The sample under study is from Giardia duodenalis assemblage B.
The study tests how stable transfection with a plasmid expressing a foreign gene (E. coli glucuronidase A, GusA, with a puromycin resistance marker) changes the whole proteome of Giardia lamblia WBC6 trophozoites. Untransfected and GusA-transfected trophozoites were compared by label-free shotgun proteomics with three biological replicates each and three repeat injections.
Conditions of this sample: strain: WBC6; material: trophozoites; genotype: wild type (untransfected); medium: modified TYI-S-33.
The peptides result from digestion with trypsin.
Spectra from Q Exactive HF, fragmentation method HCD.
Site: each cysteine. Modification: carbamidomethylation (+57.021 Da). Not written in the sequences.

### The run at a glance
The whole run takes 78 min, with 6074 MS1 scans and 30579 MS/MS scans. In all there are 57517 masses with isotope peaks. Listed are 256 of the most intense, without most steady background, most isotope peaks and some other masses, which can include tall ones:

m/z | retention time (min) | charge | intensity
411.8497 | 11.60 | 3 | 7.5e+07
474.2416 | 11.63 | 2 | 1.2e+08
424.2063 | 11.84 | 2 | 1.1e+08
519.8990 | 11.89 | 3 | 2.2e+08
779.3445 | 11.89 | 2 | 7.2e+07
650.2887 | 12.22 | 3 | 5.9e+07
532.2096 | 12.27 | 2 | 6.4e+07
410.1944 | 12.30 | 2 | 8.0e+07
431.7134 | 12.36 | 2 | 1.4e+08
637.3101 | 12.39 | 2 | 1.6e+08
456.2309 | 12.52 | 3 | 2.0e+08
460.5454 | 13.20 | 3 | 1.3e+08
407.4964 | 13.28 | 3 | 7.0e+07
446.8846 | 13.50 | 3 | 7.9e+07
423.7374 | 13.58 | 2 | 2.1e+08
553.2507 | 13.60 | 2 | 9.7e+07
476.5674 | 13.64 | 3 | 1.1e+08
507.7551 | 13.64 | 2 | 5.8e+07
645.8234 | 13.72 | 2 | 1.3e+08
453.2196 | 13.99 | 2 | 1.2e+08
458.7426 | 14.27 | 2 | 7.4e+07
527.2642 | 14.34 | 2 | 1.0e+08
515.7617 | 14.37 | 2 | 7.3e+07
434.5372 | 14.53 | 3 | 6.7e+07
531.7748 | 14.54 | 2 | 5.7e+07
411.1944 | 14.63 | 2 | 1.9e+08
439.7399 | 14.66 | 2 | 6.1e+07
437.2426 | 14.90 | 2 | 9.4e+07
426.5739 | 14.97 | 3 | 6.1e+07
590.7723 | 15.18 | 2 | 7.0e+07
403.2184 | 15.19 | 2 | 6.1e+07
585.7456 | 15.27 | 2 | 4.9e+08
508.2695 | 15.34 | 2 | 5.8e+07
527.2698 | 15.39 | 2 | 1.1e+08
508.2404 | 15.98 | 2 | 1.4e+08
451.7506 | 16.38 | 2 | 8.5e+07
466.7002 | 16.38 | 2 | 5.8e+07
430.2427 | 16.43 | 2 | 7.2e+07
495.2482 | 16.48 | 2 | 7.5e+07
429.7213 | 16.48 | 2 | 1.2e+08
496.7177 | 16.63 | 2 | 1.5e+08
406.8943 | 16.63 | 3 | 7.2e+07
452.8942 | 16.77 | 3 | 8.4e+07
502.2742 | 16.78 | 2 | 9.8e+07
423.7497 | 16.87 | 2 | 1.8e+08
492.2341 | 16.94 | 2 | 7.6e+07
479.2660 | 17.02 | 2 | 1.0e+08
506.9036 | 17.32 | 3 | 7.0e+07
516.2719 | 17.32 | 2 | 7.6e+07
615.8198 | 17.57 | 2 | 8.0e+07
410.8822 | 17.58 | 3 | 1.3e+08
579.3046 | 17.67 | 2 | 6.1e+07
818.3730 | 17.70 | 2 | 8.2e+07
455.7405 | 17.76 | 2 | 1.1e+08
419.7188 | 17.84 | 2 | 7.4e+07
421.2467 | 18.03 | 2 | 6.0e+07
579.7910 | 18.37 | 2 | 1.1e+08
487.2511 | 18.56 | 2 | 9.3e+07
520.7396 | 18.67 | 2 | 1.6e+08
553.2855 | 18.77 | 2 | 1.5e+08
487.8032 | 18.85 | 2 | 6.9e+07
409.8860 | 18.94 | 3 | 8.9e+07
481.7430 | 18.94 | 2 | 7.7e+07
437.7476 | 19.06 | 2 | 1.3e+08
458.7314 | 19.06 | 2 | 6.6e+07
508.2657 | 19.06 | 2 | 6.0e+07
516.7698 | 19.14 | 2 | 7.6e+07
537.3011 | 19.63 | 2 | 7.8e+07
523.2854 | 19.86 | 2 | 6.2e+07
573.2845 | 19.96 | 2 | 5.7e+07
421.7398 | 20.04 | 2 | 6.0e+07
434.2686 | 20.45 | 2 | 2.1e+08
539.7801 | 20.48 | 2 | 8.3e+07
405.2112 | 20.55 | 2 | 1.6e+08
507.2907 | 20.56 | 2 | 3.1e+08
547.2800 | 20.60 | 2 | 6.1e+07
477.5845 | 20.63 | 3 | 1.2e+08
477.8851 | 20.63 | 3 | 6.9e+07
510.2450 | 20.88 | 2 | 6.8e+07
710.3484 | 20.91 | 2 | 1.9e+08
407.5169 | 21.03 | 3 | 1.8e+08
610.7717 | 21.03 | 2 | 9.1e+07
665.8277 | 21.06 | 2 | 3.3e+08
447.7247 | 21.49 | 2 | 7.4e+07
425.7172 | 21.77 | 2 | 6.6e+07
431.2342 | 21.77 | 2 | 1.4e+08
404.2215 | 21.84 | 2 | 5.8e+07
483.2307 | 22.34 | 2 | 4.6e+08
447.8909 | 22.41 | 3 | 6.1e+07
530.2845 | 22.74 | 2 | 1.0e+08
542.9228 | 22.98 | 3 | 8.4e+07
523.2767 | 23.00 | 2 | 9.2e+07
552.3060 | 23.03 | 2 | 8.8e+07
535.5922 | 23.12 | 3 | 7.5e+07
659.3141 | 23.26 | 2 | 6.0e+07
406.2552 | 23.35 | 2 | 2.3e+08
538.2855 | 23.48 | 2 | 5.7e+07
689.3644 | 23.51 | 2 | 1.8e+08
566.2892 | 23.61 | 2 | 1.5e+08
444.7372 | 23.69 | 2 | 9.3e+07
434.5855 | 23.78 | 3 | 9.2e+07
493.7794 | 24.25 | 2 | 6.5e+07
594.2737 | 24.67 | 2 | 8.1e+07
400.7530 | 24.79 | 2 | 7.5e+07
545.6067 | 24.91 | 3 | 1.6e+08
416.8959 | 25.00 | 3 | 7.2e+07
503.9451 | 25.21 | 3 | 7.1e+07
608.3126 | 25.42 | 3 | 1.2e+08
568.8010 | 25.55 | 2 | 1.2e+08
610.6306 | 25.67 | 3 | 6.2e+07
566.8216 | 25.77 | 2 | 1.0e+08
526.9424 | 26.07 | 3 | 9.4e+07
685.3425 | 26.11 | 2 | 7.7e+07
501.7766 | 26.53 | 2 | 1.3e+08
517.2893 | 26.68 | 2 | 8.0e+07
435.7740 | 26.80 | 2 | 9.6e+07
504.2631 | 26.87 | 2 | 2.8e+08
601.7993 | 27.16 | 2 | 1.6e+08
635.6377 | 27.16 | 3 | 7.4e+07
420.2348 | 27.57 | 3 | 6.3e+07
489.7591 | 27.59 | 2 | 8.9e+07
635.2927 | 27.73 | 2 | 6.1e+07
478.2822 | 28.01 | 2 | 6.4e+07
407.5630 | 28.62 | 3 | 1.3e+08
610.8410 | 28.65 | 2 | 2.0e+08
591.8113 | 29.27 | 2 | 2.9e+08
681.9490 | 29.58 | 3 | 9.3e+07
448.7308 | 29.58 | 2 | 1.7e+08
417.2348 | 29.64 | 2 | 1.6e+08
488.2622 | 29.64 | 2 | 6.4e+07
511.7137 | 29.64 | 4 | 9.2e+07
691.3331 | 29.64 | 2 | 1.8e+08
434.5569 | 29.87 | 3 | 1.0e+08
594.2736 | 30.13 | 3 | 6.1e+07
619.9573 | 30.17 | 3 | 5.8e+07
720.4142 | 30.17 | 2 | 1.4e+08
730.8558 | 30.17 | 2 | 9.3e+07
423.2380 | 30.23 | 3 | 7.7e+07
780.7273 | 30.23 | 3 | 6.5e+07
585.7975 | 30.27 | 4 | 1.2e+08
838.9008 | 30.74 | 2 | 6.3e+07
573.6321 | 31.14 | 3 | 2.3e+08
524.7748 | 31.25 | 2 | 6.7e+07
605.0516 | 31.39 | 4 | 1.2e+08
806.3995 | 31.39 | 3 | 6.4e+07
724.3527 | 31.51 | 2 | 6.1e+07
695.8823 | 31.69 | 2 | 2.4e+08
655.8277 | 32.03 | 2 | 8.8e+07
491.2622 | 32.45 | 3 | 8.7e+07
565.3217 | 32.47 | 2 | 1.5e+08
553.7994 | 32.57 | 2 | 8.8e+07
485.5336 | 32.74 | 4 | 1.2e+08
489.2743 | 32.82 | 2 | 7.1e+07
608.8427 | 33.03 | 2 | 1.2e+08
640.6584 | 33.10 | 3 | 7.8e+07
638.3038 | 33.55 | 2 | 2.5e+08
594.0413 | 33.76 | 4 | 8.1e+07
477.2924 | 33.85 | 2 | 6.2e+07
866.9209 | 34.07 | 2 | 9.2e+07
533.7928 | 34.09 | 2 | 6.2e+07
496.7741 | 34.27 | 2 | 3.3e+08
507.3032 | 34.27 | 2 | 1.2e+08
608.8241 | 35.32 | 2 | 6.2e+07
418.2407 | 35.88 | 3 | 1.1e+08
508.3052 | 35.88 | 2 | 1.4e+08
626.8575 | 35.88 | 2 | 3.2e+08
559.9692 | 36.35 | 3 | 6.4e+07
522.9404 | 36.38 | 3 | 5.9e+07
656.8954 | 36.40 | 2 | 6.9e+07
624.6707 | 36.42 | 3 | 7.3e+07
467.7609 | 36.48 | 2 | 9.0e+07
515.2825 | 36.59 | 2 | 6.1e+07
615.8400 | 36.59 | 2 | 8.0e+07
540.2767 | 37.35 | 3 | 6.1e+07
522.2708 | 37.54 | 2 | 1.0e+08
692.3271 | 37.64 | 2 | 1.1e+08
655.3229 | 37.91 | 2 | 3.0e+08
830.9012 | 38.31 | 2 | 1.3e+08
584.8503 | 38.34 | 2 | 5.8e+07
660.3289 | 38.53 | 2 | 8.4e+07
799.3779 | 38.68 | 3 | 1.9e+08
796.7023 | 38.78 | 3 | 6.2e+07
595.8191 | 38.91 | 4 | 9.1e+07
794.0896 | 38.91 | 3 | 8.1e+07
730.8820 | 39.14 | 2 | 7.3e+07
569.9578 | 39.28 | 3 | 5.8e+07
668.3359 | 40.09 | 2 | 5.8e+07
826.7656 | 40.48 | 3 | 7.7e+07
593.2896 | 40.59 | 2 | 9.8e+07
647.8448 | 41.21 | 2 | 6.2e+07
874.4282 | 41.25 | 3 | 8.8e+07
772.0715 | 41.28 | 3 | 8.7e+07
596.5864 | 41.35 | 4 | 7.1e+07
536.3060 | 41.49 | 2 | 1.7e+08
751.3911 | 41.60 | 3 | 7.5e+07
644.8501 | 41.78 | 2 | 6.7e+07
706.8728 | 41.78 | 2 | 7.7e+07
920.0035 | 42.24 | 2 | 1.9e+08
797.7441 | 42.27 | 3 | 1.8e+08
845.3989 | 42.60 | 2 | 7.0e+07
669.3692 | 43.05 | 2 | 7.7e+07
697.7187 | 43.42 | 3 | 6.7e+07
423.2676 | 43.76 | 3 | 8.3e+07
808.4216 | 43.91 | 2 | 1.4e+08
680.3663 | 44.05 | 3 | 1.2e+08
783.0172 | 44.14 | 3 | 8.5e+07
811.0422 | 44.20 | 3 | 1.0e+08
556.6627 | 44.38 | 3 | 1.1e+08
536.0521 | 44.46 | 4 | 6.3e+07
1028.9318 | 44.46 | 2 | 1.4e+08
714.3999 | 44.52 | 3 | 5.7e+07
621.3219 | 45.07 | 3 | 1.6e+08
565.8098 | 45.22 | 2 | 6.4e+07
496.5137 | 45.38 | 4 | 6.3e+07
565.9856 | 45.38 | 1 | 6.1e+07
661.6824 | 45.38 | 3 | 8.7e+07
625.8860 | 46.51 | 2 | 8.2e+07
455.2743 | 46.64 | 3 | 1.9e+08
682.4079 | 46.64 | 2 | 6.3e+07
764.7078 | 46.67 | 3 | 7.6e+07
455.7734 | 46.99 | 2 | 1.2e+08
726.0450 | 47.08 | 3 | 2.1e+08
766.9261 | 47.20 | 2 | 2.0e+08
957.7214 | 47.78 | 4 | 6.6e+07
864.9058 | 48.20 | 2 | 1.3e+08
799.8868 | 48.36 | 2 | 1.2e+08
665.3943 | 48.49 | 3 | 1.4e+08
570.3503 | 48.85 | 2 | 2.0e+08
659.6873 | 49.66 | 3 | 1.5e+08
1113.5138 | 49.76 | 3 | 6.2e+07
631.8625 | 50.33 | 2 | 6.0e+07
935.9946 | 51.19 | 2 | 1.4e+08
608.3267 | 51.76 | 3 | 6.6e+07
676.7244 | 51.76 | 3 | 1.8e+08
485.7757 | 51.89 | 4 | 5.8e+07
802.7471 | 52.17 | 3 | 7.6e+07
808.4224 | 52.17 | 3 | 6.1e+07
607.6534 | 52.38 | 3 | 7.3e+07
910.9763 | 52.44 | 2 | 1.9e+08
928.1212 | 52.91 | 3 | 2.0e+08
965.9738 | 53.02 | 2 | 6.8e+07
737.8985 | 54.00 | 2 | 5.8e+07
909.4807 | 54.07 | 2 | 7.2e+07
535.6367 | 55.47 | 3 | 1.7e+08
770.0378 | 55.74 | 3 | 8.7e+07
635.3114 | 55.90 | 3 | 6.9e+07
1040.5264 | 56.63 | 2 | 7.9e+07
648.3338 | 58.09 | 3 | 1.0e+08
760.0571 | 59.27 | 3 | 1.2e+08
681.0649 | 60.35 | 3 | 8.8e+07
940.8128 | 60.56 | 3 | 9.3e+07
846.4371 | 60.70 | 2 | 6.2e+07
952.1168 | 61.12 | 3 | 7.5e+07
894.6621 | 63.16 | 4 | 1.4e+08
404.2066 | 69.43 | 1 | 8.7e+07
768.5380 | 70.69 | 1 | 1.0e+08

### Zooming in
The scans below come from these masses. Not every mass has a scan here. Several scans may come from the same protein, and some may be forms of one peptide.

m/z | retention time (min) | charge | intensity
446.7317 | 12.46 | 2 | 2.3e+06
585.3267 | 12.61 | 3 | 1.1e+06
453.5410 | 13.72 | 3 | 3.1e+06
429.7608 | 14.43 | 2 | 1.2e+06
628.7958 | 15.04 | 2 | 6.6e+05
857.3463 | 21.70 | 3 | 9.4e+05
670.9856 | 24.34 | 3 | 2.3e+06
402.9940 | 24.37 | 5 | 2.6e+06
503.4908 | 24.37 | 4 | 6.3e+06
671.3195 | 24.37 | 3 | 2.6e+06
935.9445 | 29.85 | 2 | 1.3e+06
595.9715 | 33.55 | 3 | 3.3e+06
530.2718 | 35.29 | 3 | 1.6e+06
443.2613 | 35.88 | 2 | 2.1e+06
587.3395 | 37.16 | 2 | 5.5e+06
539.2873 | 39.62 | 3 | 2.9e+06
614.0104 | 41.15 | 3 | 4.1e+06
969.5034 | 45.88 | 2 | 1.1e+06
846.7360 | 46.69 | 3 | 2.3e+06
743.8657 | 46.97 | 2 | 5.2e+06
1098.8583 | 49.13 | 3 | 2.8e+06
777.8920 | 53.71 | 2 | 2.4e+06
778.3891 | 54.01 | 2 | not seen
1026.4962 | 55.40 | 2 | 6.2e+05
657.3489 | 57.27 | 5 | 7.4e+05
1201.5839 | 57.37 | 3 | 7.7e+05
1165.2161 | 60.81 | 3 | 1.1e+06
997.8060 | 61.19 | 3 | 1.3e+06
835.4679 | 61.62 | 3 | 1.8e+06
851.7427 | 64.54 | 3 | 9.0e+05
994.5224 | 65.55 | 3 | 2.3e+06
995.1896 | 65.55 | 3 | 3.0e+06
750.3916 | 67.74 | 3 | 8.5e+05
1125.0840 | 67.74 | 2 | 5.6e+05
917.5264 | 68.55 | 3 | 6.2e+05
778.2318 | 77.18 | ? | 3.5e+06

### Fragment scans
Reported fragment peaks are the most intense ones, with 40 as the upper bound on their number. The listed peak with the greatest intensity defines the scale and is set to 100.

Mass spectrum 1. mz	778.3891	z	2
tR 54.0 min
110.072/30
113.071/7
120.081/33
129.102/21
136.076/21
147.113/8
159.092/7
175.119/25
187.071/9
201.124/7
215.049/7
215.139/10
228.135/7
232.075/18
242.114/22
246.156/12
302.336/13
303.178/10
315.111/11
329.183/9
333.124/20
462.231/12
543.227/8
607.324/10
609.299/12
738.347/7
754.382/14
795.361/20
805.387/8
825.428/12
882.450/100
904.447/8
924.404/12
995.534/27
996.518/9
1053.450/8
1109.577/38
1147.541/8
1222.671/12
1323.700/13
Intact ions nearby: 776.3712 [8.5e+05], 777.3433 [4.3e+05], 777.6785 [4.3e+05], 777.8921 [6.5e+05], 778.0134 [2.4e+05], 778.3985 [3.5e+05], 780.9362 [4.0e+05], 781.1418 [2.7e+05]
Peak annotations:
175.12	y1 +R
607.32	y5
825.43	y7 +AF
882.45	y8 +G
995.53	y9 +I
1109.58	y10 +N
1222.67	y11 +L
1323.70	y12 +T
232.08	b2 +AC
333.12	b3 +T
315.11	b3-H2O
543.23	b5-NH3
201.12	int SL
215.14	int TL
228.14	int LN
329.18	int TLN
120.08	immonium F
Proposed sequence: ACTLNIGAFMTSLR as its M+1 isotope - confident, 99%

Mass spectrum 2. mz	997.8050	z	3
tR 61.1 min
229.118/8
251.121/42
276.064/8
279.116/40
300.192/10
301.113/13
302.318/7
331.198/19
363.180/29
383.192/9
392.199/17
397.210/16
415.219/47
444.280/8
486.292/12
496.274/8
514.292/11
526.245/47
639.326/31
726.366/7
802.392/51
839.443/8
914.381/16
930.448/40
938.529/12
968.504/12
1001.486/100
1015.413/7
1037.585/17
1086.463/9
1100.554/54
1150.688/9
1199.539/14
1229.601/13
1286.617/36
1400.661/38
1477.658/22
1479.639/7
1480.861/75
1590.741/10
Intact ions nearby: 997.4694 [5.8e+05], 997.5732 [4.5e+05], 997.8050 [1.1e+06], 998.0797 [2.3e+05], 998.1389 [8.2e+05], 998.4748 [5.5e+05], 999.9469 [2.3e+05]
Peak annotations:
363.18	y3 +GMR
526.25	y4 +Y
639.33	y5 +I
802.39	y6 +Y
930.45	y7 +Q
1001.49	y8 +A
1100.55	y9 +V
1229.60	y10 +E
1286.62	y11 +G
1400.66	y12 +N
279.12	b2 +FM
392.20	b3 +L
968.50	b9
1477.66	b13
1590.74	b14 +I
251.12	a2
229.12	int DI
276.06	int CD
301.11	int NGE
Proposed sequence: FMLATPHGISFCDINGEVAQYIYGMR as its M+1 isotope - confident, 99%

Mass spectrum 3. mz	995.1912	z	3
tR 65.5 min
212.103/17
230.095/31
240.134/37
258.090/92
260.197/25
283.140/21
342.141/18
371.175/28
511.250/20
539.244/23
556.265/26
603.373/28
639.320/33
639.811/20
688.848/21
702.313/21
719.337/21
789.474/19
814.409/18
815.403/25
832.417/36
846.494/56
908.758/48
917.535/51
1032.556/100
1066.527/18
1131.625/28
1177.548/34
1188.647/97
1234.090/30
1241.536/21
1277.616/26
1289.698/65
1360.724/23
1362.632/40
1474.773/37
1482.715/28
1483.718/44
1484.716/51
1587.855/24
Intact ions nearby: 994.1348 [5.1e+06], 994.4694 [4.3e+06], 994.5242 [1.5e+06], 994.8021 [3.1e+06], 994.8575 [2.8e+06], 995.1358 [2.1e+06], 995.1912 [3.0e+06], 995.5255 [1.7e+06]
Peak annotations:
260.20	y2 +LK
603.37	y5 +TEL
789.47	y7 +SV
846.49	y8 +G
917.54	y9 +A
1032.56	y10 +D
1131.63	y11 +V
1188.65	y12 +G
1289.70	y13 +T
1360.72	y14 +A
1474.77	y15 +N
1587.86	y16 +I
556.27	b6
719.34	b7 +Y
832.42	b8 +L
1066.53	b10 +YA
342.14	b4-H2O
539.24	b6-NH3
702.31	b7-NH3
814.41	b8-H2O
815.40	b8-NH3
1177.55	b11-NH3
1277.62	b12-H2O
Proposed sequence: QGSSPVYLYAQTVINATGVDAGSVTELLK as its M+2 isotope - confident, 99%

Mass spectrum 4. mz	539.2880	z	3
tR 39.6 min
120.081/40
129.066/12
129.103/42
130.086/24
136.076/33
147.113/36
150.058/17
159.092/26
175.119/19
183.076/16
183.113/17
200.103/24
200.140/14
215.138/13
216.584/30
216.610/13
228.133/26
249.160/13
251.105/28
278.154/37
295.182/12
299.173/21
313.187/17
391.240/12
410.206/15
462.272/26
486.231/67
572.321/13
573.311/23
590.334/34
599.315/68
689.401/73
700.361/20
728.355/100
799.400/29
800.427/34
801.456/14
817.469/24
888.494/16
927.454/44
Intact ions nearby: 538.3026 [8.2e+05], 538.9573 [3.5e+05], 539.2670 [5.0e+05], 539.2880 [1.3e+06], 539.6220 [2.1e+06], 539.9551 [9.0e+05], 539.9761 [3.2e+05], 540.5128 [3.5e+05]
Peak annotations:
147.11	y1 +K
278.15	y2 +M
391.24	y3 +L
462.27	y4 +A
590.33	y5 +Q
689.40	y6 +V
888.49	y8 +AQ
486.23	b4
599.32	b5 +L
728.36	b6 +E
799.40	b7 +A
927.45	b8 +Q
129.10	y1-H2O
130.09	y1-NH3
573.31	y5-NH3
800.43	y7-NH3
700.36	a6
200.10	int AQ
200.14	int QV-CO
228.13	int QV
299.17	int AQV
313.19	int QAL
Proposed sequence: AREELEAQVQALMK - confident, 99%

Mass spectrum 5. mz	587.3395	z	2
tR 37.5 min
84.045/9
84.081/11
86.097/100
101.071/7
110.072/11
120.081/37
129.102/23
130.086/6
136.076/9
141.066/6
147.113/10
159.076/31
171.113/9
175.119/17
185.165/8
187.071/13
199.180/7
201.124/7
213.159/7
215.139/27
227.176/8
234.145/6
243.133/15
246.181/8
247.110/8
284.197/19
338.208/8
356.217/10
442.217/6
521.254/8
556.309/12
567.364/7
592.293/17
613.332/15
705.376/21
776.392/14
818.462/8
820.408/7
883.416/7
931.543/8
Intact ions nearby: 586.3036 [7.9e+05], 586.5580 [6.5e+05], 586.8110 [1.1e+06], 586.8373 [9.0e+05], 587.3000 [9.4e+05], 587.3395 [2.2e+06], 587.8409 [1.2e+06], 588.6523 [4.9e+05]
Peak annotations:
147.11	y1 +K
234.15	y2 +S
521.25	y5 +TGE
592.29	y6 +A
705.38	y7 +L
818.46	y8 +L
931.54	y9 +L
243.13	b2 +EI
356.22	b3 +L
129.10	y1-H2O
130.09	y1-NH3
338.21	b3-H2O
215.14	a2
141.07	int TG-H2O
159.08	int TG
187.07	int GE
199.18	int IL-CO
227.18	int IL
84.05	immonium E-H2O
84.08	immonium K-NH3
86.10	immonium L/I
Proposed sequence: EILLLATGESK - confident, 99%

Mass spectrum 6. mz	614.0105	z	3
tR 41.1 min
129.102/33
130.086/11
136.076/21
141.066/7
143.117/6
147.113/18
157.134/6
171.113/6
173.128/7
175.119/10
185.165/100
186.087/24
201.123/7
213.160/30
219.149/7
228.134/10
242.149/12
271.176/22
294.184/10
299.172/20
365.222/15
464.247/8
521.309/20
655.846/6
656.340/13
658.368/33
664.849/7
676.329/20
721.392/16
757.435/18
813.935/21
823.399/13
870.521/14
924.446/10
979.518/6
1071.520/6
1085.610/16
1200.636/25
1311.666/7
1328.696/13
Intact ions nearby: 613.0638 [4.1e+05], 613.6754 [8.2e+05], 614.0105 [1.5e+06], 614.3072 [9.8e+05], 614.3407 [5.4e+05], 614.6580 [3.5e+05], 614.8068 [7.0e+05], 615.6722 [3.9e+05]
Peak annotations:
147.11	y1 +K
294.18	y2 +F
365.22	y3 +A
521.31	y5 +GV
658.37	y6 +H
757.44	y7 +V
870.52	y8 +L
1085.61	y10 +SQ
1200.64	y11 +D
1328.70	y12 +Q
664.85	y12++
721.39	y13++ +L
813.94	y16++ +GGA
213.16	b2 +VL
129.10	y1-H2O
130.09	y1-NH3
1311.67	y12-NH3
655.85	y12-H2O++
656.34	y12-NH3++
185.17	a2
143.12	int LG-CO
171.11	int LG
186.09	int GGA
228.13	int LGG
242.15	int LQ
299.17	int LGGA
Proposed sequence: VLGGALQDSQLVHGVAFK as its M+1 isotope - confident, 99%

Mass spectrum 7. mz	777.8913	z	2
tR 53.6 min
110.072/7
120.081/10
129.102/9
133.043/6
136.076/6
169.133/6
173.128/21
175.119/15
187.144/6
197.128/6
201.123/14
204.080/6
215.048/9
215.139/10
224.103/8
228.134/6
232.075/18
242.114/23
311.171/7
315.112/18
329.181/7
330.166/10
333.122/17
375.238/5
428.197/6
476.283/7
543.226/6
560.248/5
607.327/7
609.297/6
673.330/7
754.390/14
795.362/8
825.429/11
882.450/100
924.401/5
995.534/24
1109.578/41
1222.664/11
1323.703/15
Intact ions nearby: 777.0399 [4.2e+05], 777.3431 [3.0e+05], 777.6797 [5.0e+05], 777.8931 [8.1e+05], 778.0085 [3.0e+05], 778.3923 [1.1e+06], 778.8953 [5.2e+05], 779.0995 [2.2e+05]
Peak annotations:
175.12	y1 +R
375.24	y3 +SL
476.28	y4 +T
607.33	y5 +M
754.39	y6 +F
825.43	y7 +A
882.45	y8 +G
995.53	y9 +I
1109.58	y10 +N
1222.66	y11 +L
1323.70	y12 +T
232.08	b2 +AC
333.12	b3 +T
560.25	b5 +LN
673.33	b6 +I
315.11	b3-H2O
428.20	b4-H2O
543.23	b5-NH3
204.08	a2
173.13	int SL-CO
187.14	int TL-CO
197.13	int TL-H2O
201.12	int SL
215.14	int TL
228.13	int LN
311.17	int TLN-H2O
329.18	int TLN
120.08	immonium F
133.04	immonium C(cam)
Proposed sequence: ACTLNIGAFMTSLR - confident, 99%

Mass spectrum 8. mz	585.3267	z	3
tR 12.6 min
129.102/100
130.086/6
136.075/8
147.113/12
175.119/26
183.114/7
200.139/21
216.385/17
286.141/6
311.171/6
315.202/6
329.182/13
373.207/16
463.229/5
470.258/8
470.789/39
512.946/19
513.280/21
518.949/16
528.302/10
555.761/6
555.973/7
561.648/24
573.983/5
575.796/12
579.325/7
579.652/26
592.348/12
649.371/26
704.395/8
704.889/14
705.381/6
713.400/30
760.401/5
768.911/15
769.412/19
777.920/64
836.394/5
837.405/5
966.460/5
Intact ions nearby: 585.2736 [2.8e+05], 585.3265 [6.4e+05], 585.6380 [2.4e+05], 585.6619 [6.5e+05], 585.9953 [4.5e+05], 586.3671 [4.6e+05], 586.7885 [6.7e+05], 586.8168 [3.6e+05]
Peak annotations:
175.12	y1 +R
470.79	y8++
528.30	y9++ +D
592.35	y10++ +K
649.37	y11++ +N
713.40	y12++ +Q
777.92	y13++ +E
518.95	y13+++
561.65	y14+++ +K
200.14	b2 +AK
329.18	b3 +E
704.40	y12-H2O++
704.89	y12-NH3++
768.91	y13-H2O++
769.41	y13-NH3++
183.11	b2-NH3
311.17	b3-H2O
579.33	parent-H2O+++
579.65	parent-NH3+++
Proposed sequence: AKEQNKDQSVVRPVR - confident, 99%

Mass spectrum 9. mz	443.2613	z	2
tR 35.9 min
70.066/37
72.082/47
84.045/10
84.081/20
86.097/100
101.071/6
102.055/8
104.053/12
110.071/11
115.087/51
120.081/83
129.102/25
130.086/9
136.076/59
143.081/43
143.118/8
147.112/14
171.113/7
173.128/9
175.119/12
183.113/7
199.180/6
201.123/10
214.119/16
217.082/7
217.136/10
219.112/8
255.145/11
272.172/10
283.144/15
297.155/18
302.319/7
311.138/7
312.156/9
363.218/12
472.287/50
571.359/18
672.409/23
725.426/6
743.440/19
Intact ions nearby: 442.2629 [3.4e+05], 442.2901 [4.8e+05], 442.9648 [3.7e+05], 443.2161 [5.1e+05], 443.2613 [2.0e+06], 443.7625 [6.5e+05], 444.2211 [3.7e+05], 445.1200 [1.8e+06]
Peak annotations:
175.12	y1 +R
272.17	y2 +P
571.36	y5 +SVL
255.15	y2-NH3
297.16	b3-H2O
70.07	immonium P
72.08	immonium V
84.08	immonium K-NH3
86.10	immonium L/I
Proposed sequence: KDASVLPR - probable, 85%

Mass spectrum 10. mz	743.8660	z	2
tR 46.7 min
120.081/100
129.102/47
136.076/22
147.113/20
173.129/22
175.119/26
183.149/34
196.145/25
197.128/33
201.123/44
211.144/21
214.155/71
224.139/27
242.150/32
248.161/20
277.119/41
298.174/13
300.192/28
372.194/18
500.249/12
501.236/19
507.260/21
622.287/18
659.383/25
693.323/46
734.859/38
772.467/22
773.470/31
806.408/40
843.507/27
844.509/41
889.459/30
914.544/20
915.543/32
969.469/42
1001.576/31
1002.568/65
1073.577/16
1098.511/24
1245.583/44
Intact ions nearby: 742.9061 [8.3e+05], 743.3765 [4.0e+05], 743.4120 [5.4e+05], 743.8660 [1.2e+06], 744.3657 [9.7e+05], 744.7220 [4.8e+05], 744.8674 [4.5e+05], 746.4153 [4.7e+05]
Peak annotations:
147.11	y1 +K
248.16	y2 +T
507.26	y4 +CV
622.29	y5 +D
693.32	y6 +A
806.41	y7 +L
969.47	y8 +Y
1098.51	y9 +E
1245.58	y10 +F
242.15	b2 +QL
129.10	y1-H2O
224.14	b2-H2O
372.19	b3-NH3
500.25	b4-H2O
501.24	b4-NH3
214.16	a2
734.86	parent-H2O++
173.13	int VT-CO
201.12	int VT
277.12	int FE
120.08	immonium F
136.08	immonium Y
Proposed sequence: QLFEYLADCVTK - confident, 99%
Probably co-isolated: ASDPLSAAISNAIVR, charge 2, m/z 742.91; its peaks: y1 175.12, y6 659.38, y7 772.47, y8 843.51, y9 914.54, y10 1001.58

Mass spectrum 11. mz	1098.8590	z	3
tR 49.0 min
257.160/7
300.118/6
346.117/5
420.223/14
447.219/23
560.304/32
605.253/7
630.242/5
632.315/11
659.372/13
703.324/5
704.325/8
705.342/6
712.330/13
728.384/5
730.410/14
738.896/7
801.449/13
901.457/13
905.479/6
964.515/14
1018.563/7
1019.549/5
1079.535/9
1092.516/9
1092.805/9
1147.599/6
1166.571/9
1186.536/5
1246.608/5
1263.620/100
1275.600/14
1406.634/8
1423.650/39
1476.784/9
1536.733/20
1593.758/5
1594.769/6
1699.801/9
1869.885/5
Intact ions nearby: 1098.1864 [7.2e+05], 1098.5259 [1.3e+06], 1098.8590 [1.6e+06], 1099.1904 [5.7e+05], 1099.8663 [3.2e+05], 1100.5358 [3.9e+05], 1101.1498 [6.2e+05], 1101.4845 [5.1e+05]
Peak annotations:
447.22	y4
560.30	y5 +L
659.37	y6 +V
730.41	y7 +A
801.45	y8 +A
964.52	y9 +Y
1079.54	y10 +D
1166.57	y11 +S
1263.62	y12 +P
632.32	y12++
1423.65	y13 +C
712.33	y13++
1536.73	y14 +L
1699.80	y15 +Y
257.16	b3 +AGK
420.22	b4 +Y
905.48	b9
1018.56	b10 +L
1147.60	b11 +E
1593.76	b15
1406.63	y13-NH3
703.32	y13-H2O++
1092.52	parent-NH3+++
300.12	int PSD
346.12	int NCA
605.25	int PSDYAA
1594.77	b15 13C
Proposed sequence: AGKYPSTSLLETNCAYLCPSDYAAVLGNEK as its M+2 isotope - confident, 99%

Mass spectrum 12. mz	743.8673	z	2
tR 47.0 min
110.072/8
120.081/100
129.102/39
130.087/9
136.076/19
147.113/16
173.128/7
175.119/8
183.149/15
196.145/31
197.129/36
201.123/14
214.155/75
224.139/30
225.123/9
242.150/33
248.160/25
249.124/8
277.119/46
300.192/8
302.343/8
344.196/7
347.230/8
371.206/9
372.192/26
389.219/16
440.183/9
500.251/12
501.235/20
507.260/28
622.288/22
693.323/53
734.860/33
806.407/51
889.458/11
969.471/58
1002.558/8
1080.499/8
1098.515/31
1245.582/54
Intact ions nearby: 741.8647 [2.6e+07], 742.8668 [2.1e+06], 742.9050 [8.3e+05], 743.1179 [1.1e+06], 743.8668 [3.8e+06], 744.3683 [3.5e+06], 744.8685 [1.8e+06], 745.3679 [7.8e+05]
Same precursor as scan 10 and at about the same time. Recurring here: scan 10's y2, y4, y5, y6, y7, y8, y9 and y10.
Peak annotations:
147.11	y1 +K
248.16	y2 +T
347.23	y3 +V
507.26	y4 +C
622.29	y5 +D
693.32	y6 +A
806.41	y7 +L
969.47	y8 +Y
1098.52	y9 +E
1245.58	y10 +F
242.15	b2 +QL
389.22	b3 +F
129.10	y1-H2O
130.09	y1-NH3
1080.50	y9-H2O
224.14	b2-H2O
225.12	b2-NH3
371.21	b3-H2O
372.19	b3-NH3
500.25	b4-H2O
501.24	b4-NH3
214.16	a2
734.86	parent-H2O++
173.13	int VT-CO
201.12	int VT
249.12	int FE-CO
277.12	int FE
440.18	int FEY
120.08	immonium F
136.08	immonium Y
Proposed sequence: QLFEYLADCVTK - confident, 99%

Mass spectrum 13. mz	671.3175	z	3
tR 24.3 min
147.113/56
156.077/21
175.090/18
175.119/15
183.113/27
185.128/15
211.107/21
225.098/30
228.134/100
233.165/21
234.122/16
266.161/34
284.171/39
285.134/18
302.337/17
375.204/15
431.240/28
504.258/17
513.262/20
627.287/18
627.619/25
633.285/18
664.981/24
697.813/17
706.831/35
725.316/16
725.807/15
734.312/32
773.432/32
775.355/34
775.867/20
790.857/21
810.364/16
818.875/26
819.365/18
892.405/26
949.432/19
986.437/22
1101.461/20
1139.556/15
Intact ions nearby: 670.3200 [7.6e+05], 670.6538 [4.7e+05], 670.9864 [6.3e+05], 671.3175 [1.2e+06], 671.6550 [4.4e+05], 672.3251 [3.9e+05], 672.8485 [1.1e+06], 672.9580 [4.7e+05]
Peak annotations:
147.11	y1 +K
284.17	y2 +H
431.24	y3 +F
773.43	y6 +TQI
513.26	y8++ +DH
706.83	y12++
775.36	y13++ +H
818.88	y14++ +S
892.41	y15++ +F
949.43	y16++ +N
228.13	b2 +IN
375.20	b3 +F
986.44	b9
1101.46	b10 +D
734.31	b13++ +HTQ
790.86	b14++ +I
266.16	y2-H2O
504.26	y8-H2O++
810.36	y14-NH3++
211.11	b2-NH3
725.32	b13-H2O++
725.81	b13-NH3++
664.98	parent-H2O+++
225.10	int SH
285.13	int FH
Proposed sequence: INFSHGNTDDHTQIFHK as its M+1 isotope - confident, 99%

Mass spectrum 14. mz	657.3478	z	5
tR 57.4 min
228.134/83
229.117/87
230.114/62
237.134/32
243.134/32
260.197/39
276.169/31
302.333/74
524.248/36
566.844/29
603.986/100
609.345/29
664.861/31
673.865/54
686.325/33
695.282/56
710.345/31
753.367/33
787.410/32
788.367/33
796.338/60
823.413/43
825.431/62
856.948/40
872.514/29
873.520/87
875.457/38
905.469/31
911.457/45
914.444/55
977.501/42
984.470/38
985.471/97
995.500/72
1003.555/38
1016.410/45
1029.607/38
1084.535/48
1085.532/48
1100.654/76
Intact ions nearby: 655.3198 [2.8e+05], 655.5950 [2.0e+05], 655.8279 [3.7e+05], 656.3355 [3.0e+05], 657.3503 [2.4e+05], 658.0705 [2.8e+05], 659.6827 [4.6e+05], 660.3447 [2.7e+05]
Peak annotations:
260.20	y2 +LK
875.46	y7
1003.56	y8 +K
609.35	y10++ +TL
673.87	y11++ +E
230.11	b2 +TQ
911.46	b17++
664.86	y11-H2O++
787.41	b15-H2O++
Proposed sequence: TQVHDTSTGLLHSLTTEIETLKQENIMLK as its M+2 isotope - probable, 90%

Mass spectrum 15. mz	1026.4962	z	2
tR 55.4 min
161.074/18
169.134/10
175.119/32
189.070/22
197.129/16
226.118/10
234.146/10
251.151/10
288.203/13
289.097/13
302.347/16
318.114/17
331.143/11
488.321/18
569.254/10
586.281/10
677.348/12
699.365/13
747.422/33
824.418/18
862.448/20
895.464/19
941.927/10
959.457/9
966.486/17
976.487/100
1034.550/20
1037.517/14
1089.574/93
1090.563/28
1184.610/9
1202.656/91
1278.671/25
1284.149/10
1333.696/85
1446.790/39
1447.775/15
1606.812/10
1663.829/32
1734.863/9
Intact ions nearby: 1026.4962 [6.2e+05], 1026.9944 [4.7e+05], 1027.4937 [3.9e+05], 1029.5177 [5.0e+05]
Peak annotations:
175.12	y1 +R
288.20	y2 +L
488.32	y4 +SL
747.42	y6 +QM
862.45	y7 +D
976.49	y8 +N
1089.57	y9 +I
1202.66	y10 +L
1333.70	y11 +M
1446.79	y12 +L
1606.81	y13 +C
1663.83	y14 +G
1734.86	y15 +A
189.07	b2 +GM
318.11	b3 +E
959.46	y8-NH3
161.07	a2
289.10	int AGC
331.14	int GCL
Proposed sequence: GMEAGCLMLINDQMSLLR - probable, 90%

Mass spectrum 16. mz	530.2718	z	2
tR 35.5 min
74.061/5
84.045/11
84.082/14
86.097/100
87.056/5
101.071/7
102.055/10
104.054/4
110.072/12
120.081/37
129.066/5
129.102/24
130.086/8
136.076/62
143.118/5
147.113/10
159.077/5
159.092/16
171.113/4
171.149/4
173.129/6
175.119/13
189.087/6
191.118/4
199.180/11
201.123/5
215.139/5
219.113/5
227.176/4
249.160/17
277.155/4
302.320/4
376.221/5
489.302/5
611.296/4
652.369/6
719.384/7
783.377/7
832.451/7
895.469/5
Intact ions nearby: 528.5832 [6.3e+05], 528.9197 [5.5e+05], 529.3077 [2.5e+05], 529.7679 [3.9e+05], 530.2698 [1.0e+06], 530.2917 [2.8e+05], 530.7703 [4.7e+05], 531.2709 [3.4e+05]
Peak annotations:
147.11	y1 +K
376.22	y4 +AGT
489.30	y5 +L
652.37	y6 +Y
895.47	y8 +GW
129.10	y1-H2O
130.09	y1-NH3
101.07	int AG-CO
129.07	int AG
159.08	int GT
249.16	int YL-CO
277.16	int YL
74.06	immonium T
84.08	immonium K-NH3
86.10	immonium L/I
136.08	immonium Y
159.09	immonium W
Proposed sequence: YGWYLAGTK as its M+1 isotope - probable, 90%

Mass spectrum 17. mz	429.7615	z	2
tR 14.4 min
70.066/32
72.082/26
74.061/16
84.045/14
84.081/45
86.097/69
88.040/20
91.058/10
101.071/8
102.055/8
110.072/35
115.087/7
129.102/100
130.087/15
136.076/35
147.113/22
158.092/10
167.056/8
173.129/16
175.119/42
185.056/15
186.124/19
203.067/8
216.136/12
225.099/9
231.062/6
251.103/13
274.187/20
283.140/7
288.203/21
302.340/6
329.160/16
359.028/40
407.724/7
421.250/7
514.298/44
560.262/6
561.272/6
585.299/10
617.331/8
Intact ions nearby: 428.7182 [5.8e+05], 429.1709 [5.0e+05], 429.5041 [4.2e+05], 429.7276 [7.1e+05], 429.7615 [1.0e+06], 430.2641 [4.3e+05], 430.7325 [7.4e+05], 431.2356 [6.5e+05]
Peak annotations:
175.12	y1 +R
274.19	y2 +V
158.09	y1-NH3
421.25	parent-NH3++
72.08	immonium V
84.05	immonium E-H2O
86.10	immonium L/I
102.06	immonium E
Proposed sequence: RVELSVR - possible, 40%

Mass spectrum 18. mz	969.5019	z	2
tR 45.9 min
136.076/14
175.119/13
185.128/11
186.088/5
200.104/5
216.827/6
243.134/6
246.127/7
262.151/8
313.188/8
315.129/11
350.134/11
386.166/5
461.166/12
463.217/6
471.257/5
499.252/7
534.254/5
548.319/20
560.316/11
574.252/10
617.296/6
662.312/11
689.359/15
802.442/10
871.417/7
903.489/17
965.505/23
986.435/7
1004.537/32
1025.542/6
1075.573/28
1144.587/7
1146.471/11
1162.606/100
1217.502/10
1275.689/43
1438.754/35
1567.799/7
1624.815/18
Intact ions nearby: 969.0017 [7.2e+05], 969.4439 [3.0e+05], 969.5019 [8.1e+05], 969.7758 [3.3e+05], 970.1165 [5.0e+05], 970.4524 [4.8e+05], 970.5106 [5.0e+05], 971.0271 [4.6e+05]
Peak annotations:
175.12	y1 +R
262.15	y2 +S
560.32	y5 +NAI
689.36	y6 +E
802.44	y7 +I
903.49	y8 +T
1004.54	y9 +T
1075.57	y10 +A
1162.61	y11 +S
1275.69	y12 +I
1438.75	y13 +Y
1567.80	y14 +E
1624.82	y15 +G
185.13	b2 +LA
313.19	b3 +Q
499.25	b5 +GE
662.31	b6 +Y
1144.59	y11-H2O
471.26	a5
186.09	int QG
200.10	int AQ
243.13	int IE
315.13	int QGE
350.13	int GEY
386.17	int AQGE
463.22	int GEYI
136.08	immonium Y
Proposed sequence: LAQGEYISATTIENAISR as its M+1 isotope - confident, 99%

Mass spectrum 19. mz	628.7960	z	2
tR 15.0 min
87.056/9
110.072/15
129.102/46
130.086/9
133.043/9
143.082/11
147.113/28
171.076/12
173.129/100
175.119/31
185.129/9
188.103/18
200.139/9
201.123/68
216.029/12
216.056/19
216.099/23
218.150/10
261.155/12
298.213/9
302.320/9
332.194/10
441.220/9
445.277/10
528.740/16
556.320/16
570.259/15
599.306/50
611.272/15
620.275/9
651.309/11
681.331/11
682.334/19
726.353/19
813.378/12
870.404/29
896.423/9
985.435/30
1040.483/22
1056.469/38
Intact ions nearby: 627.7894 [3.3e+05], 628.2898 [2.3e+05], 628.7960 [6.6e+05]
Peak annotations:
175.12	y1 +R
441.22	y3 +HE
570.26	y4 +E
726.35	y6 +GV
813.38	y7 +S
870.40	y8 +G
985.44	y9 +D
1056.47	y10 +A
528.74	y10++
201.12	b2 +SL
173.13	a2
185.13	int LA
110.07	immonium H
Proposed sequence: SLADGSGVEHER - confident, 99%

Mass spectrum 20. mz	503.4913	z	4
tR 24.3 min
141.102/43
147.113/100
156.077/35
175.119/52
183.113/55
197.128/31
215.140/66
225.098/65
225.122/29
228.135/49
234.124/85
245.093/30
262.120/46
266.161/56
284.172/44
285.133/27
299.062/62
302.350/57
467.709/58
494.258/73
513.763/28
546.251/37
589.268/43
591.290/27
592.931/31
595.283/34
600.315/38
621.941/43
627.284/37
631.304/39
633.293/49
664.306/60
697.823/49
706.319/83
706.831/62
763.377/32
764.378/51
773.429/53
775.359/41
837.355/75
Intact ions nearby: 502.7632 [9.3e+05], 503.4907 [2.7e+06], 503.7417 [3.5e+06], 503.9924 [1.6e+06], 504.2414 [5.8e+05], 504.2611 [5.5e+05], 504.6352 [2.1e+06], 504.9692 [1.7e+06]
Peak annotations:
147.11	y1 +K
284.17	y2 +H
773.43	y6
706.83	y12++
775.36	y13++ +H
546.25	y14+++ +S
595.28	y15+++ +F
633.29	y16+++ +N
228.14	b2 +IN
266.16	y2-H2O
697.82	y12-H2O++
Proposed sequence: INFSHGNTDDHTQIFHK - confident, 99%

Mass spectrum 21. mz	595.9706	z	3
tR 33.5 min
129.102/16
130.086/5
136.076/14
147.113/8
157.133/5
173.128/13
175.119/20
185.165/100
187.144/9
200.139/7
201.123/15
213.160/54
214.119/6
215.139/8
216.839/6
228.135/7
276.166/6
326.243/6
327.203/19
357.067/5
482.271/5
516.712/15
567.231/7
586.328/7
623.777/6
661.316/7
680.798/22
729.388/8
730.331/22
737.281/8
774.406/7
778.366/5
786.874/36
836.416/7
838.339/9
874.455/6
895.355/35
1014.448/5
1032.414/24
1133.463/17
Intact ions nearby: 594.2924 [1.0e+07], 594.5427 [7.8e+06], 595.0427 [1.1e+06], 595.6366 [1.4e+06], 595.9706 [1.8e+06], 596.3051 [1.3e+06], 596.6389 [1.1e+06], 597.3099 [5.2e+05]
Peak annotations:
175.12	y1 +R
737.28	y6
838.34	y7 +T
895.36	y8 +G
1032.41	y9 +H
516.71	y9++
1133.46	y10 +T
567.23	y10++
623.78	y11++ +L
680.80	y12++ +N
730.33	y13++ +V
786.87	y14++ +L
836.42	y15++ +V
213.16	b2 +LV
326.24	b3 +L
778.37	y14-NH3++
185.17	a2
187.14	int LT-CO
200.14	int NL-CO
214.12	int VN
215.14	int LT
228.14	int NL
327.20	int LVN
Proposed sequence: LVLVNLTHGTGTECDR as its M+1 isotope - confident, 99%

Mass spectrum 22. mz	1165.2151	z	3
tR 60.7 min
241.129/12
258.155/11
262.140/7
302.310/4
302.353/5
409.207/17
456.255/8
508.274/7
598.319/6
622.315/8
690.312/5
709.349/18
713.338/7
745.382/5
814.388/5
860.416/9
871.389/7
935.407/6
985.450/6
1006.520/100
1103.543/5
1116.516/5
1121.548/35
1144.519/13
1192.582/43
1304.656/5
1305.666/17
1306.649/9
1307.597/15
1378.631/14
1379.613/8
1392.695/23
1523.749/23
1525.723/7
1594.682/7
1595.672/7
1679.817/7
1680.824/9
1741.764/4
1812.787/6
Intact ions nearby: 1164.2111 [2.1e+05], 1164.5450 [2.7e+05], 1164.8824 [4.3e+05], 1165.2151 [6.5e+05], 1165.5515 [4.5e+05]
Peak annotations:
262.14	y2 +DK
409.21	y3 +F
508.27	y4 +V
622.32	y5 +N
709.35	y6 +S
1006.52	y9 +PSL
1121.55	y10 +D
1192.58	y11 +A
1305.67	y12 +L
1392.70	y13 +S
1523.75	y14 +M
1679.82	y16 +GV
258.16	b2 +TR
456.26	b4 +PT
713.34	b6 +PC
814.39	b7 +T
1144.52	b10 +GCL
1307.60	b11 +Y
1378.63	b12 +A
1594.68	b14 +TD
1741.76	b15 +F
871.39	b15++
1812.79	b16 +A
935.41	b17++ +G
1103.54	y10-H2O
241.13	b2-NH3
598.32	int PSLSNV
1595.67	b14 13C
1680.82	y16 13C
Proposed sequence: TRPTPCTGCLYATDFAGVMSLADPSLSNVFDK as its M+2 isotope - confident, 99%

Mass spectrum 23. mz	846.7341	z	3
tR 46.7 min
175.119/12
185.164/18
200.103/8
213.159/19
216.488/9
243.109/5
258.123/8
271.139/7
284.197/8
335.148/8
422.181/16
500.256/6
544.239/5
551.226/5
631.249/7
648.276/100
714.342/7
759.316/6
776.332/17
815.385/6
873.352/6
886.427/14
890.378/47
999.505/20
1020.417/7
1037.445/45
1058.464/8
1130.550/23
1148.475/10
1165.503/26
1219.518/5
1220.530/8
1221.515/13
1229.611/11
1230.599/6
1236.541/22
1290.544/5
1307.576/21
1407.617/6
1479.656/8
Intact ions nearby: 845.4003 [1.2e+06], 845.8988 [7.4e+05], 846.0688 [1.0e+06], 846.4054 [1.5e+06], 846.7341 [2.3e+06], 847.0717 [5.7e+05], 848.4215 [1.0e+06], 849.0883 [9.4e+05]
Peak annotations:
175.12	y1 +R
335.15	y2 +C
422.18	y3 +S
551.23	y4 +E
648.28	y5 +P
776.33	y6 +Q
890.38	y7 +N
1037.45	y8 +F
1165.50	y9 +Q
1236.54	y10 +A
1307.58	y11 +A
544.24	b5
714.34	b7 +GL
815.39	b8 +T
886.43	b9 +A
999.51	b10 +L
500.26	b10++
1130.55	b11 +M
1229.61	b12 +V
631.25	y5-NH3
873.35	y7-NH3
1020.42	y8-NH3
1148.48	y9-NH3
1219.52	y10-NH3
1290.54	y11-NH3
200.10	int AQ
243.11	int NQ
271.14	int AAQ
1220.53	y10-NH3 13C
Proposed sequence: AKNDDGLTALMVAAQFNQPESCR as its M+2 isotope - confident, 99%

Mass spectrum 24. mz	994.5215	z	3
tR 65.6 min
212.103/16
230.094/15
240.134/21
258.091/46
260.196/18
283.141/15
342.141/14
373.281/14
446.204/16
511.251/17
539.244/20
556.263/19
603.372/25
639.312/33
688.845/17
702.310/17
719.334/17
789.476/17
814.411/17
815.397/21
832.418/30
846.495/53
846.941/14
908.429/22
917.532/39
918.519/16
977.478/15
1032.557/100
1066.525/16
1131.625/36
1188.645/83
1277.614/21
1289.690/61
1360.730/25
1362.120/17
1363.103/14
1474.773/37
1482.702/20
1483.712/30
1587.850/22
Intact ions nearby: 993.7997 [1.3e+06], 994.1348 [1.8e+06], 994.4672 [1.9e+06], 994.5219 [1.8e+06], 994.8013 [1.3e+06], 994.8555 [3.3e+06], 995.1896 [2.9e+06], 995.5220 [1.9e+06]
Peak annotations:
260.20	y2 +LK
373.28	y3 +L
603.37	y5 +TE
789.48	y7 +SV
846.50	y8 +G
917.53	y9 +A
1032.56	y10 +D
1131.63	y11 +V
1188.65	y12 +G
1289.69	y13 +T
1360.73	y14 +A
1474.77	y15 +N
1587.85	y16 +I
719.33	b7
832.42	b8 +L
1066.53	b10 +YA
342.14	b4-H2O
539.24	b6-NH3
702.31	b7-NH3
814.41	b8-H2O
815.40	b8-NH3
977.48	b9-H2O
1277.61	b12-H2O
511.25	int YLYA
Proposed sequence: QGSSPVYLYAQTVINATGVDAGSVTELLK - confident, 99%

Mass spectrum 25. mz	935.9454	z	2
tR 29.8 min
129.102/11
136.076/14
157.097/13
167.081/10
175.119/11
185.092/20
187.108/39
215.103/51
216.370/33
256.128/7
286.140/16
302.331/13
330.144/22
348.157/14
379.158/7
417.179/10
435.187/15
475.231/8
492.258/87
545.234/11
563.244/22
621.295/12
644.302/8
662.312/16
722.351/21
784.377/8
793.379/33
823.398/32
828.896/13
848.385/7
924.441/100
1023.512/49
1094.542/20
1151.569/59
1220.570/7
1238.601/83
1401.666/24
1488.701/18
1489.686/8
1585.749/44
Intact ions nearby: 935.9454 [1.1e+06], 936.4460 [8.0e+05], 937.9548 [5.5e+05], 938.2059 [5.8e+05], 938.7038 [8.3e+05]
Peak annotations:
175.12	y1 +R
492.26	y4 +PGY
621.30	y5 +E
722.35	y6 +T
823.40	y7 +T
924.44	y8 +T
1023.51	y9 +V
1094.54	y10 +A
1151.57	y11 +G
1238.60	y12 +S
1401.67	y13 +Y
1488.70	y14 +S
1585.75	y15 +P
793.38	y15++
828.90	y16++ +A
215.10	b2 +DV
286.14	b3 +A
848.39	b9
475.23	y4-NH3
784.38	y15-H2O++
187.11	a2
157.10	int PS-CO
167.08	int PS-H2O
185.09	int PS
256.13	int APS
330.14	int PSY-H2O
348.16	int PSY
435.19	int PSYS
563.24	int PSYSGA
136.08	immonium Y
Proposed sequence: DVAPSYSGAVTTTEPGYR - confident, 99%

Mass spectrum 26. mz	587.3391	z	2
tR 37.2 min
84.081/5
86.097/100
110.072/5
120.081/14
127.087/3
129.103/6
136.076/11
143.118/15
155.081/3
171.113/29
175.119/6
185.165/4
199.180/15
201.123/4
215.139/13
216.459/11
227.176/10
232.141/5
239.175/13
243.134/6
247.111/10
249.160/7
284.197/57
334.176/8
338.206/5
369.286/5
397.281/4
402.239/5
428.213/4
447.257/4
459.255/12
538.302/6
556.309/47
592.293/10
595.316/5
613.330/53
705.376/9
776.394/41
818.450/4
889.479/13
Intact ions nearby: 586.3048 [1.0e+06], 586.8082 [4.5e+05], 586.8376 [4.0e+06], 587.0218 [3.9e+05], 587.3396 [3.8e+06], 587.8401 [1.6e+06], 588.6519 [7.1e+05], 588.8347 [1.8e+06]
The same precursor as scan 5 and at about the same time. The peaks in common include scan 5's b2, y6, y7 and y8.
Peak annotations:
592.29	y6
705.38	y7 +L
818.45	y8 +L
243.13	b2 +EI
129.10	y1-H2O
338.21	b3-H2O
215.14	a2
84.08	immonium K-NH3
86.10	immonium L/I
Proposed sequence: EILLLATGESK - likely, 75%

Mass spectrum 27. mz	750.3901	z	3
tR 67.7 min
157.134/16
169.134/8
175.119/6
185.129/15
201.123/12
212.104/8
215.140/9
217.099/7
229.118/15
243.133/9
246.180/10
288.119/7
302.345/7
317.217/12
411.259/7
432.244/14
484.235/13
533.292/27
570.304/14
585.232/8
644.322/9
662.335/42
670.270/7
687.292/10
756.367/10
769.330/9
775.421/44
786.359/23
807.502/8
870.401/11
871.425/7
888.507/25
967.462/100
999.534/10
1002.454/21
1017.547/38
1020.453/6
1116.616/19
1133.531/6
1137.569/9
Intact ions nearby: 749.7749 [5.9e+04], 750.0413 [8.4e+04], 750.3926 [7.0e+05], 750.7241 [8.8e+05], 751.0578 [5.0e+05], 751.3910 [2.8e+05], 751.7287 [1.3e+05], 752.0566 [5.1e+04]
Peak annotations:
246.18	y2 +VK
317.22	y3 +A
432.24	y4 +D
533.29	y5 +T
662.34	y6 +E
775.42	y7 +L
888.51	y8 +L
1017.55	y9 +E
1116.62	y10 +V
185.13	b2 +LA
687.29	b7
786.36	b8 +V
1020.45	b10 +FS
1133.53	b11 +L
644.32	y6-H2O
999.53	y9-H2O
670.27	b7-NH3
769.33	b8-NH3
1002.45	b10-H2O
157.13	a2
201.12	int SL
215.14	int EL-CO
229.12	int VE
243.13	int EL
288.12	int TDA
Proposed sequence: LASDDANVFSLVELLETDAVK - confident, 99%
Probably co-isolated: GVPVTIITSLMGIPNADFTFR, charge 3, m/z 750.40; its peaks: y1 175.12, y4 570.30, y6 756.37, y8 967.46, y10 1137.57

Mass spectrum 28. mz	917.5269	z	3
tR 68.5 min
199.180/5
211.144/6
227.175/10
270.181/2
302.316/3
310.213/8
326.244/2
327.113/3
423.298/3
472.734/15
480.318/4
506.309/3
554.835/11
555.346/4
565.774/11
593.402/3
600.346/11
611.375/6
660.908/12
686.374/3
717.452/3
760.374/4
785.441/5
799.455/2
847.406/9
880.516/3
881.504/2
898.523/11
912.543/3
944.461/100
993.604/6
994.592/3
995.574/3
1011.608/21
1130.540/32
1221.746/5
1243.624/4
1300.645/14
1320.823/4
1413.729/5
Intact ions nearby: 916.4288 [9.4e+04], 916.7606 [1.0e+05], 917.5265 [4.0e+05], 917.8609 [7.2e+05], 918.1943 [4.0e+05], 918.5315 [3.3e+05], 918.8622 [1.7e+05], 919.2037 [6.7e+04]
Peak annotations: no assignments
Proposed sequence: not identified

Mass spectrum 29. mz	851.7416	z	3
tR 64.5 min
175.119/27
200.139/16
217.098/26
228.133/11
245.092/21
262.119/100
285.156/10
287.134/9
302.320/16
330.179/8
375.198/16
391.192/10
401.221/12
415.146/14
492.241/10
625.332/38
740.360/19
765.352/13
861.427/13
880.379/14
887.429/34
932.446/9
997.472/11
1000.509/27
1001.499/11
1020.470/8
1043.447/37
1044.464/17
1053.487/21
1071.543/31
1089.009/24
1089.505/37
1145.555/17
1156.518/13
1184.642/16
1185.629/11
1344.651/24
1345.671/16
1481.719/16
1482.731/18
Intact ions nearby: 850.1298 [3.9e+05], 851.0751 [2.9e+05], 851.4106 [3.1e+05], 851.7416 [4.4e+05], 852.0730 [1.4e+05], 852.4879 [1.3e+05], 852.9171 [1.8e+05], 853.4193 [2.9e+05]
Peak annotations:
175.12	y1 +R
625.33	y5
740.36	y6 +D
887.43	y7 +F
1000.51	y8 +I
1071.54	y9 +A
1184.64	y10 +I
1344.65	y11 +C
1481.72	y12 +H
1053.49	y17++
262.12	b2 +FN
375.20	b3 +L
1089.01	b18++
1145.56	b19++ +L
492.24	y8-NH3++
245.09	b2-NH3
200.14	int NL-CO
228.13	int NL
1089.51	b18++ 13C
1482.73	y12 13C
Proposed sequence: FNLANESFFHCIAIFDSYLSR as its M+2 isotope - confident, 99%
Source protein: G2/mitotic-specific cyclin B/ cyclin box fold/ protein binding domain protein (QR46_3105, A0A132NSC1)

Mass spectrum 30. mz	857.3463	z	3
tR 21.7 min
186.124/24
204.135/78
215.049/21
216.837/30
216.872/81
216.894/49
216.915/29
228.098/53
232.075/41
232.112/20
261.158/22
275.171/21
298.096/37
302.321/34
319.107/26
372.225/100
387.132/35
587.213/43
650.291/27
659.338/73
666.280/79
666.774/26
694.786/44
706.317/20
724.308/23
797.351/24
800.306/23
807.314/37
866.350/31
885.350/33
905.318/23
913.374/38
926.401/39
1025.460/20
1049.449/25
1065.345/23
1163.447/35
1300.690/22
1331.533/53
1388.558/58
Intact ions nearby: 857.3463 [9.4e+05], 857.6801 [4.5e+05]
Peak annotations:
204.14	y2 +GK
275.17	y3 +A
372.23	y4 +P
232.08	b2 +AC
319.11	b3 +S
905.32	b8
1065.35	b9 +C
186.12	y2-H2O
387.13	int PEC
587.21	int PECAE
Proposed sequence: ACSPECAECVGPASNQCSACPAGK as its M+2 isotope - likely, 80%; or ACSPECAECVGPASN(deam)QCSACPAGK as its M+1 isotope - unlikely, 5%; or ACSPECAECVGPASNQ(deam)CSACPAGK as its M+1 isotope - unlikely, 5%
Either deamidation, or the instrument picked a heavier isotope.

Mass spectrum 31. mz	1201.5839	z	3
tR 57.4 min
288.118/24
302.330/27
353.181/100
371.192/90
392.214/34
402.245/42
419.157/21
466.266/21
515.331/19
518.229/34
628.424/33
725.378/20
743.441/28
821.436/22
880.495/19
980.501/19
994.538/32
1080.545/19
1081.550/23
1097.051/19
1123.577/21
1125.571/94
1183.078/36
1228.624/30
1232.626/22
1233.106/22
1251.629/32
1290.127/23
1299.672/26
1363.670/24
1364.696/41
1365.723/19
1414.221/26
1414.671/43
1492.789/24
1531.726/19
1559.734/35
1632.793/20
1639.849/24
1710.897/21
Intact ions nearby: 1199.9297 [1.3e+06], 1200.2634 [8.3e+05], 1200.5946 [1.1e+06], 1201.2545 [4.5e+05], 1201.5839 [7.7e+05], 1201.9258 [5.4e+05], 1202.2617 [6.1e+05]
Peak annotations:
402.25	y3 +QVR
515.33	y4 +I
628.42	y5 +L
743.44	y6 +D
880.50	y7 +H
994.54	y8 +N
1123.58	y9 +E
1251.63	y10 +Q
1492.79	y12 +QL
1639.85	y13 +F
1710.90	y14 +A
1097.05	y18++
1125.57	y19++ +G
1183.08	y20++ +D
1232.63	y21++ +V
1290.13	y22++ +D
1363.67	y23++ +F
1559.73	y27++
371.19	b3 +EIQ
353.18	b3-H2O
466.27	b4-H2O
Proposed sequence: EIQLGSFTFDVDGPEQQAFQLQENHDLIQVR as its M+1 isotope - confident, 99%

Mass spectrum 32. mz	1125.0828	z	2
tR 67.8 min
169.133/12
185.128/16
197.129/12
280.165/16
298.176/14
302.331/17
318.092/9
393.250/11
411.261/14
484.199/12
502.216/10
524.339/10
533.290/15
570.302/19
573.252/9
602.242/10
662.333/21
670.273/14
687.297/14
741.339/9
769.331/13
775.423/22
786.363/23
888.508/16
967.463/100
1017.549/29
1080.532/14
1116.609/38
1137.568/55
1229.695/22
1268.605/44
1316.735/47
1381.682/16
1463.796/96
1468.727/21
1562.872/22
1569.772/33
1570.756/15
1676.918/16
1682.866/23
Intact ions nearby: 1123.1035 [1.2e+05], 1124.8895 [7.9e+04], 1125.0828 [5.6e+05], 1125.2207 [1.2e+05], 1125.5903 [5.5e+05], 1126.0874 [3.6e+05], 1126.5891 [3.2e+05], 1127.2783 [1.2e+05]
Same neutral mass as scan 27, in a different charge state and at about the same time. Recurring here: scan 27's b7, b8, y5, y6, y7, y8, y9 and y10.
Peak annotations:
533.29	y5
662.33	y6 +E
775.42	y7 +L
888.51	y8 +L
1017.55	y9 +E
1116.61	y10 +V
1229.70	y11 +L
1316.74	y12 +S
1463.80	y13 +F
1562.87	y14 +V
1676.92	y15 +N
185.13	b2 +LA
502.22	b5 +SDD
573.25	b6 +A
687.30	b7 +N
786.36	b8 +V
484.20	b5-H2O
670.27	b7-NH3
769.33	b8-NH3
318.09	int SDD
Proposed sequence: LASDDANVFSLVELLETDAVK - confident, 99%
Probably co-isolated: GVPVTIITSLMGIPNADFTFR, charge 2, m/z 1125.10; its peaks: y4 570.30, y8 967.46, y10 1137.57, y11 1268.61, y13 1468.73, y14 1569.77, y15 1682.87

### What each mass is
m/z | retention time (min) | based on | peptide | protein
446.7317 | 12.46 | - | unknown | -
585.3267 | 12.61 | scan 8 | AKEQNKDQSVVRPVR | -
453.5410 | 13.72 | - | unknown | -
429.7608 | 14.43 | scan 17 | RVELSVR (only a guess) | -
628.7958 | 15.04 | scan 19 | SLADGSGVEHER | -
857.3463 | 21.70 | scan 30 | ACSPECAECVGPASNQCSACPAGK as its M+2 isotope (uncertain) | -
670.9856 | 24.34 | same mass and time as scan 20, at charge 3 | INFSHGNTDDHTQIFHK | -
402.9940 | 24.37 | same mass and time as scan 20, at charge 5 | INFSHGNTDDHTQIFHK | -
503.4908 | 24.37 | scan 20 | INFSHGNTDDHTQIFHK | -
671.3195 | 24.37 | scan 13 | INFSHGNTDDHTQIFHK as its M+1 isotope | -
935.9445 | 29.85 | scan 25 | DVAPSYSGAVTTTEPGYR | -
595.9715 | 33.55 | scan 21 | LVLVNLTHGTGTECDR as its M+1 isotope | -
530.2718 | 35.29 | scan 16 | YGWYLAGTK as its M+1 isotope | -
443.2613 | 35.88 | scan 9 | KDASVLPR | -
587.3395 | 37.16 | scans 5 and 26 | EILLLATGESK | -
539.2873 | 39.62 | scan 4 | AREELEAQVQALMK | -
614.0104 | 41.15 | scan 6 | VLGGALQDSQLVHGVAFK as its M+1 isotope | -
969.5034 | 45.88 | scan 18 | LAQGEYISATTIENAISR as its M+1 isotope | -
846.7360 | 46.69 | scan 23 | AKNDDGLTALMVAAQFNQPESCR as its M+2 isotope | -
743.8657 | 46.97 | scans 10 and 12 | QLFEYLADCVTK | -
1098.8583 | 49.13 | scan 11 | AGKYPSTSLLETNCAYLCPSDYAAVLGNEK as its M+2 isotope | -
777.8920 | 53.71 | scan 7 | ACTLNIGAFMTSLR | -
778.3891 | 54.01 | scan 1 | ACTLNIGAFMTSLR as its M+1 isotope | -
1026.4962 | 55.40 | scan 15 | GMEAGCLMLINDQMSLLR | -
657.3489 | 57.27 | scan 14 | TQVHDTSTGLLHSLTTEIETLKQENIMLK as its M+2 isotope | -
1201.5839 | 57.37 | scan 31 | EIQLGSFTFDVDGPEQQAFQLQENHDLIQVR as its M+1 isotope | -
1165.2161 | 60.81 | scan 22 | TRPTPCTGCLYATDFAGVMSLADPSLSNVFDK as its M+2 isotope | -
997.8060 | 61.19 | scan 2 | FMLATPHGISFCDINGEVAQYIYGMR as its M+1 isotope | -
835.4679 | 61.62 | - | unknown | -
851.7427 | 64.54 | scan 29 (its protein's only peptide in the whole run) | FNLANESFFHCIAIFDSYLSR as its M+2 isotope | G2/mitotic-specific cyclin B/ cyclin box fold/ protein binding domain protein (A0A132NSC1) (rests on one peptide)
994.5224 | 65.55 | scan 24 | QGSSPVYLYAQTVINATGVDAGSVTELLK | -
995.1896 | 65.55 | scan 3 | QGSSPVYLYAQTVINATGVDAGSVTELLK as its M+2 isotope | -
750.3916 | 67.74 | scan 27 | LASDDANVFSLVELLETDAVK | -
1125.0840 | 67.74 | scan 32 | LASDDANVFSLVELLETDAVK | -
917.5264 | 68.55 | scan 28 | unknown | -
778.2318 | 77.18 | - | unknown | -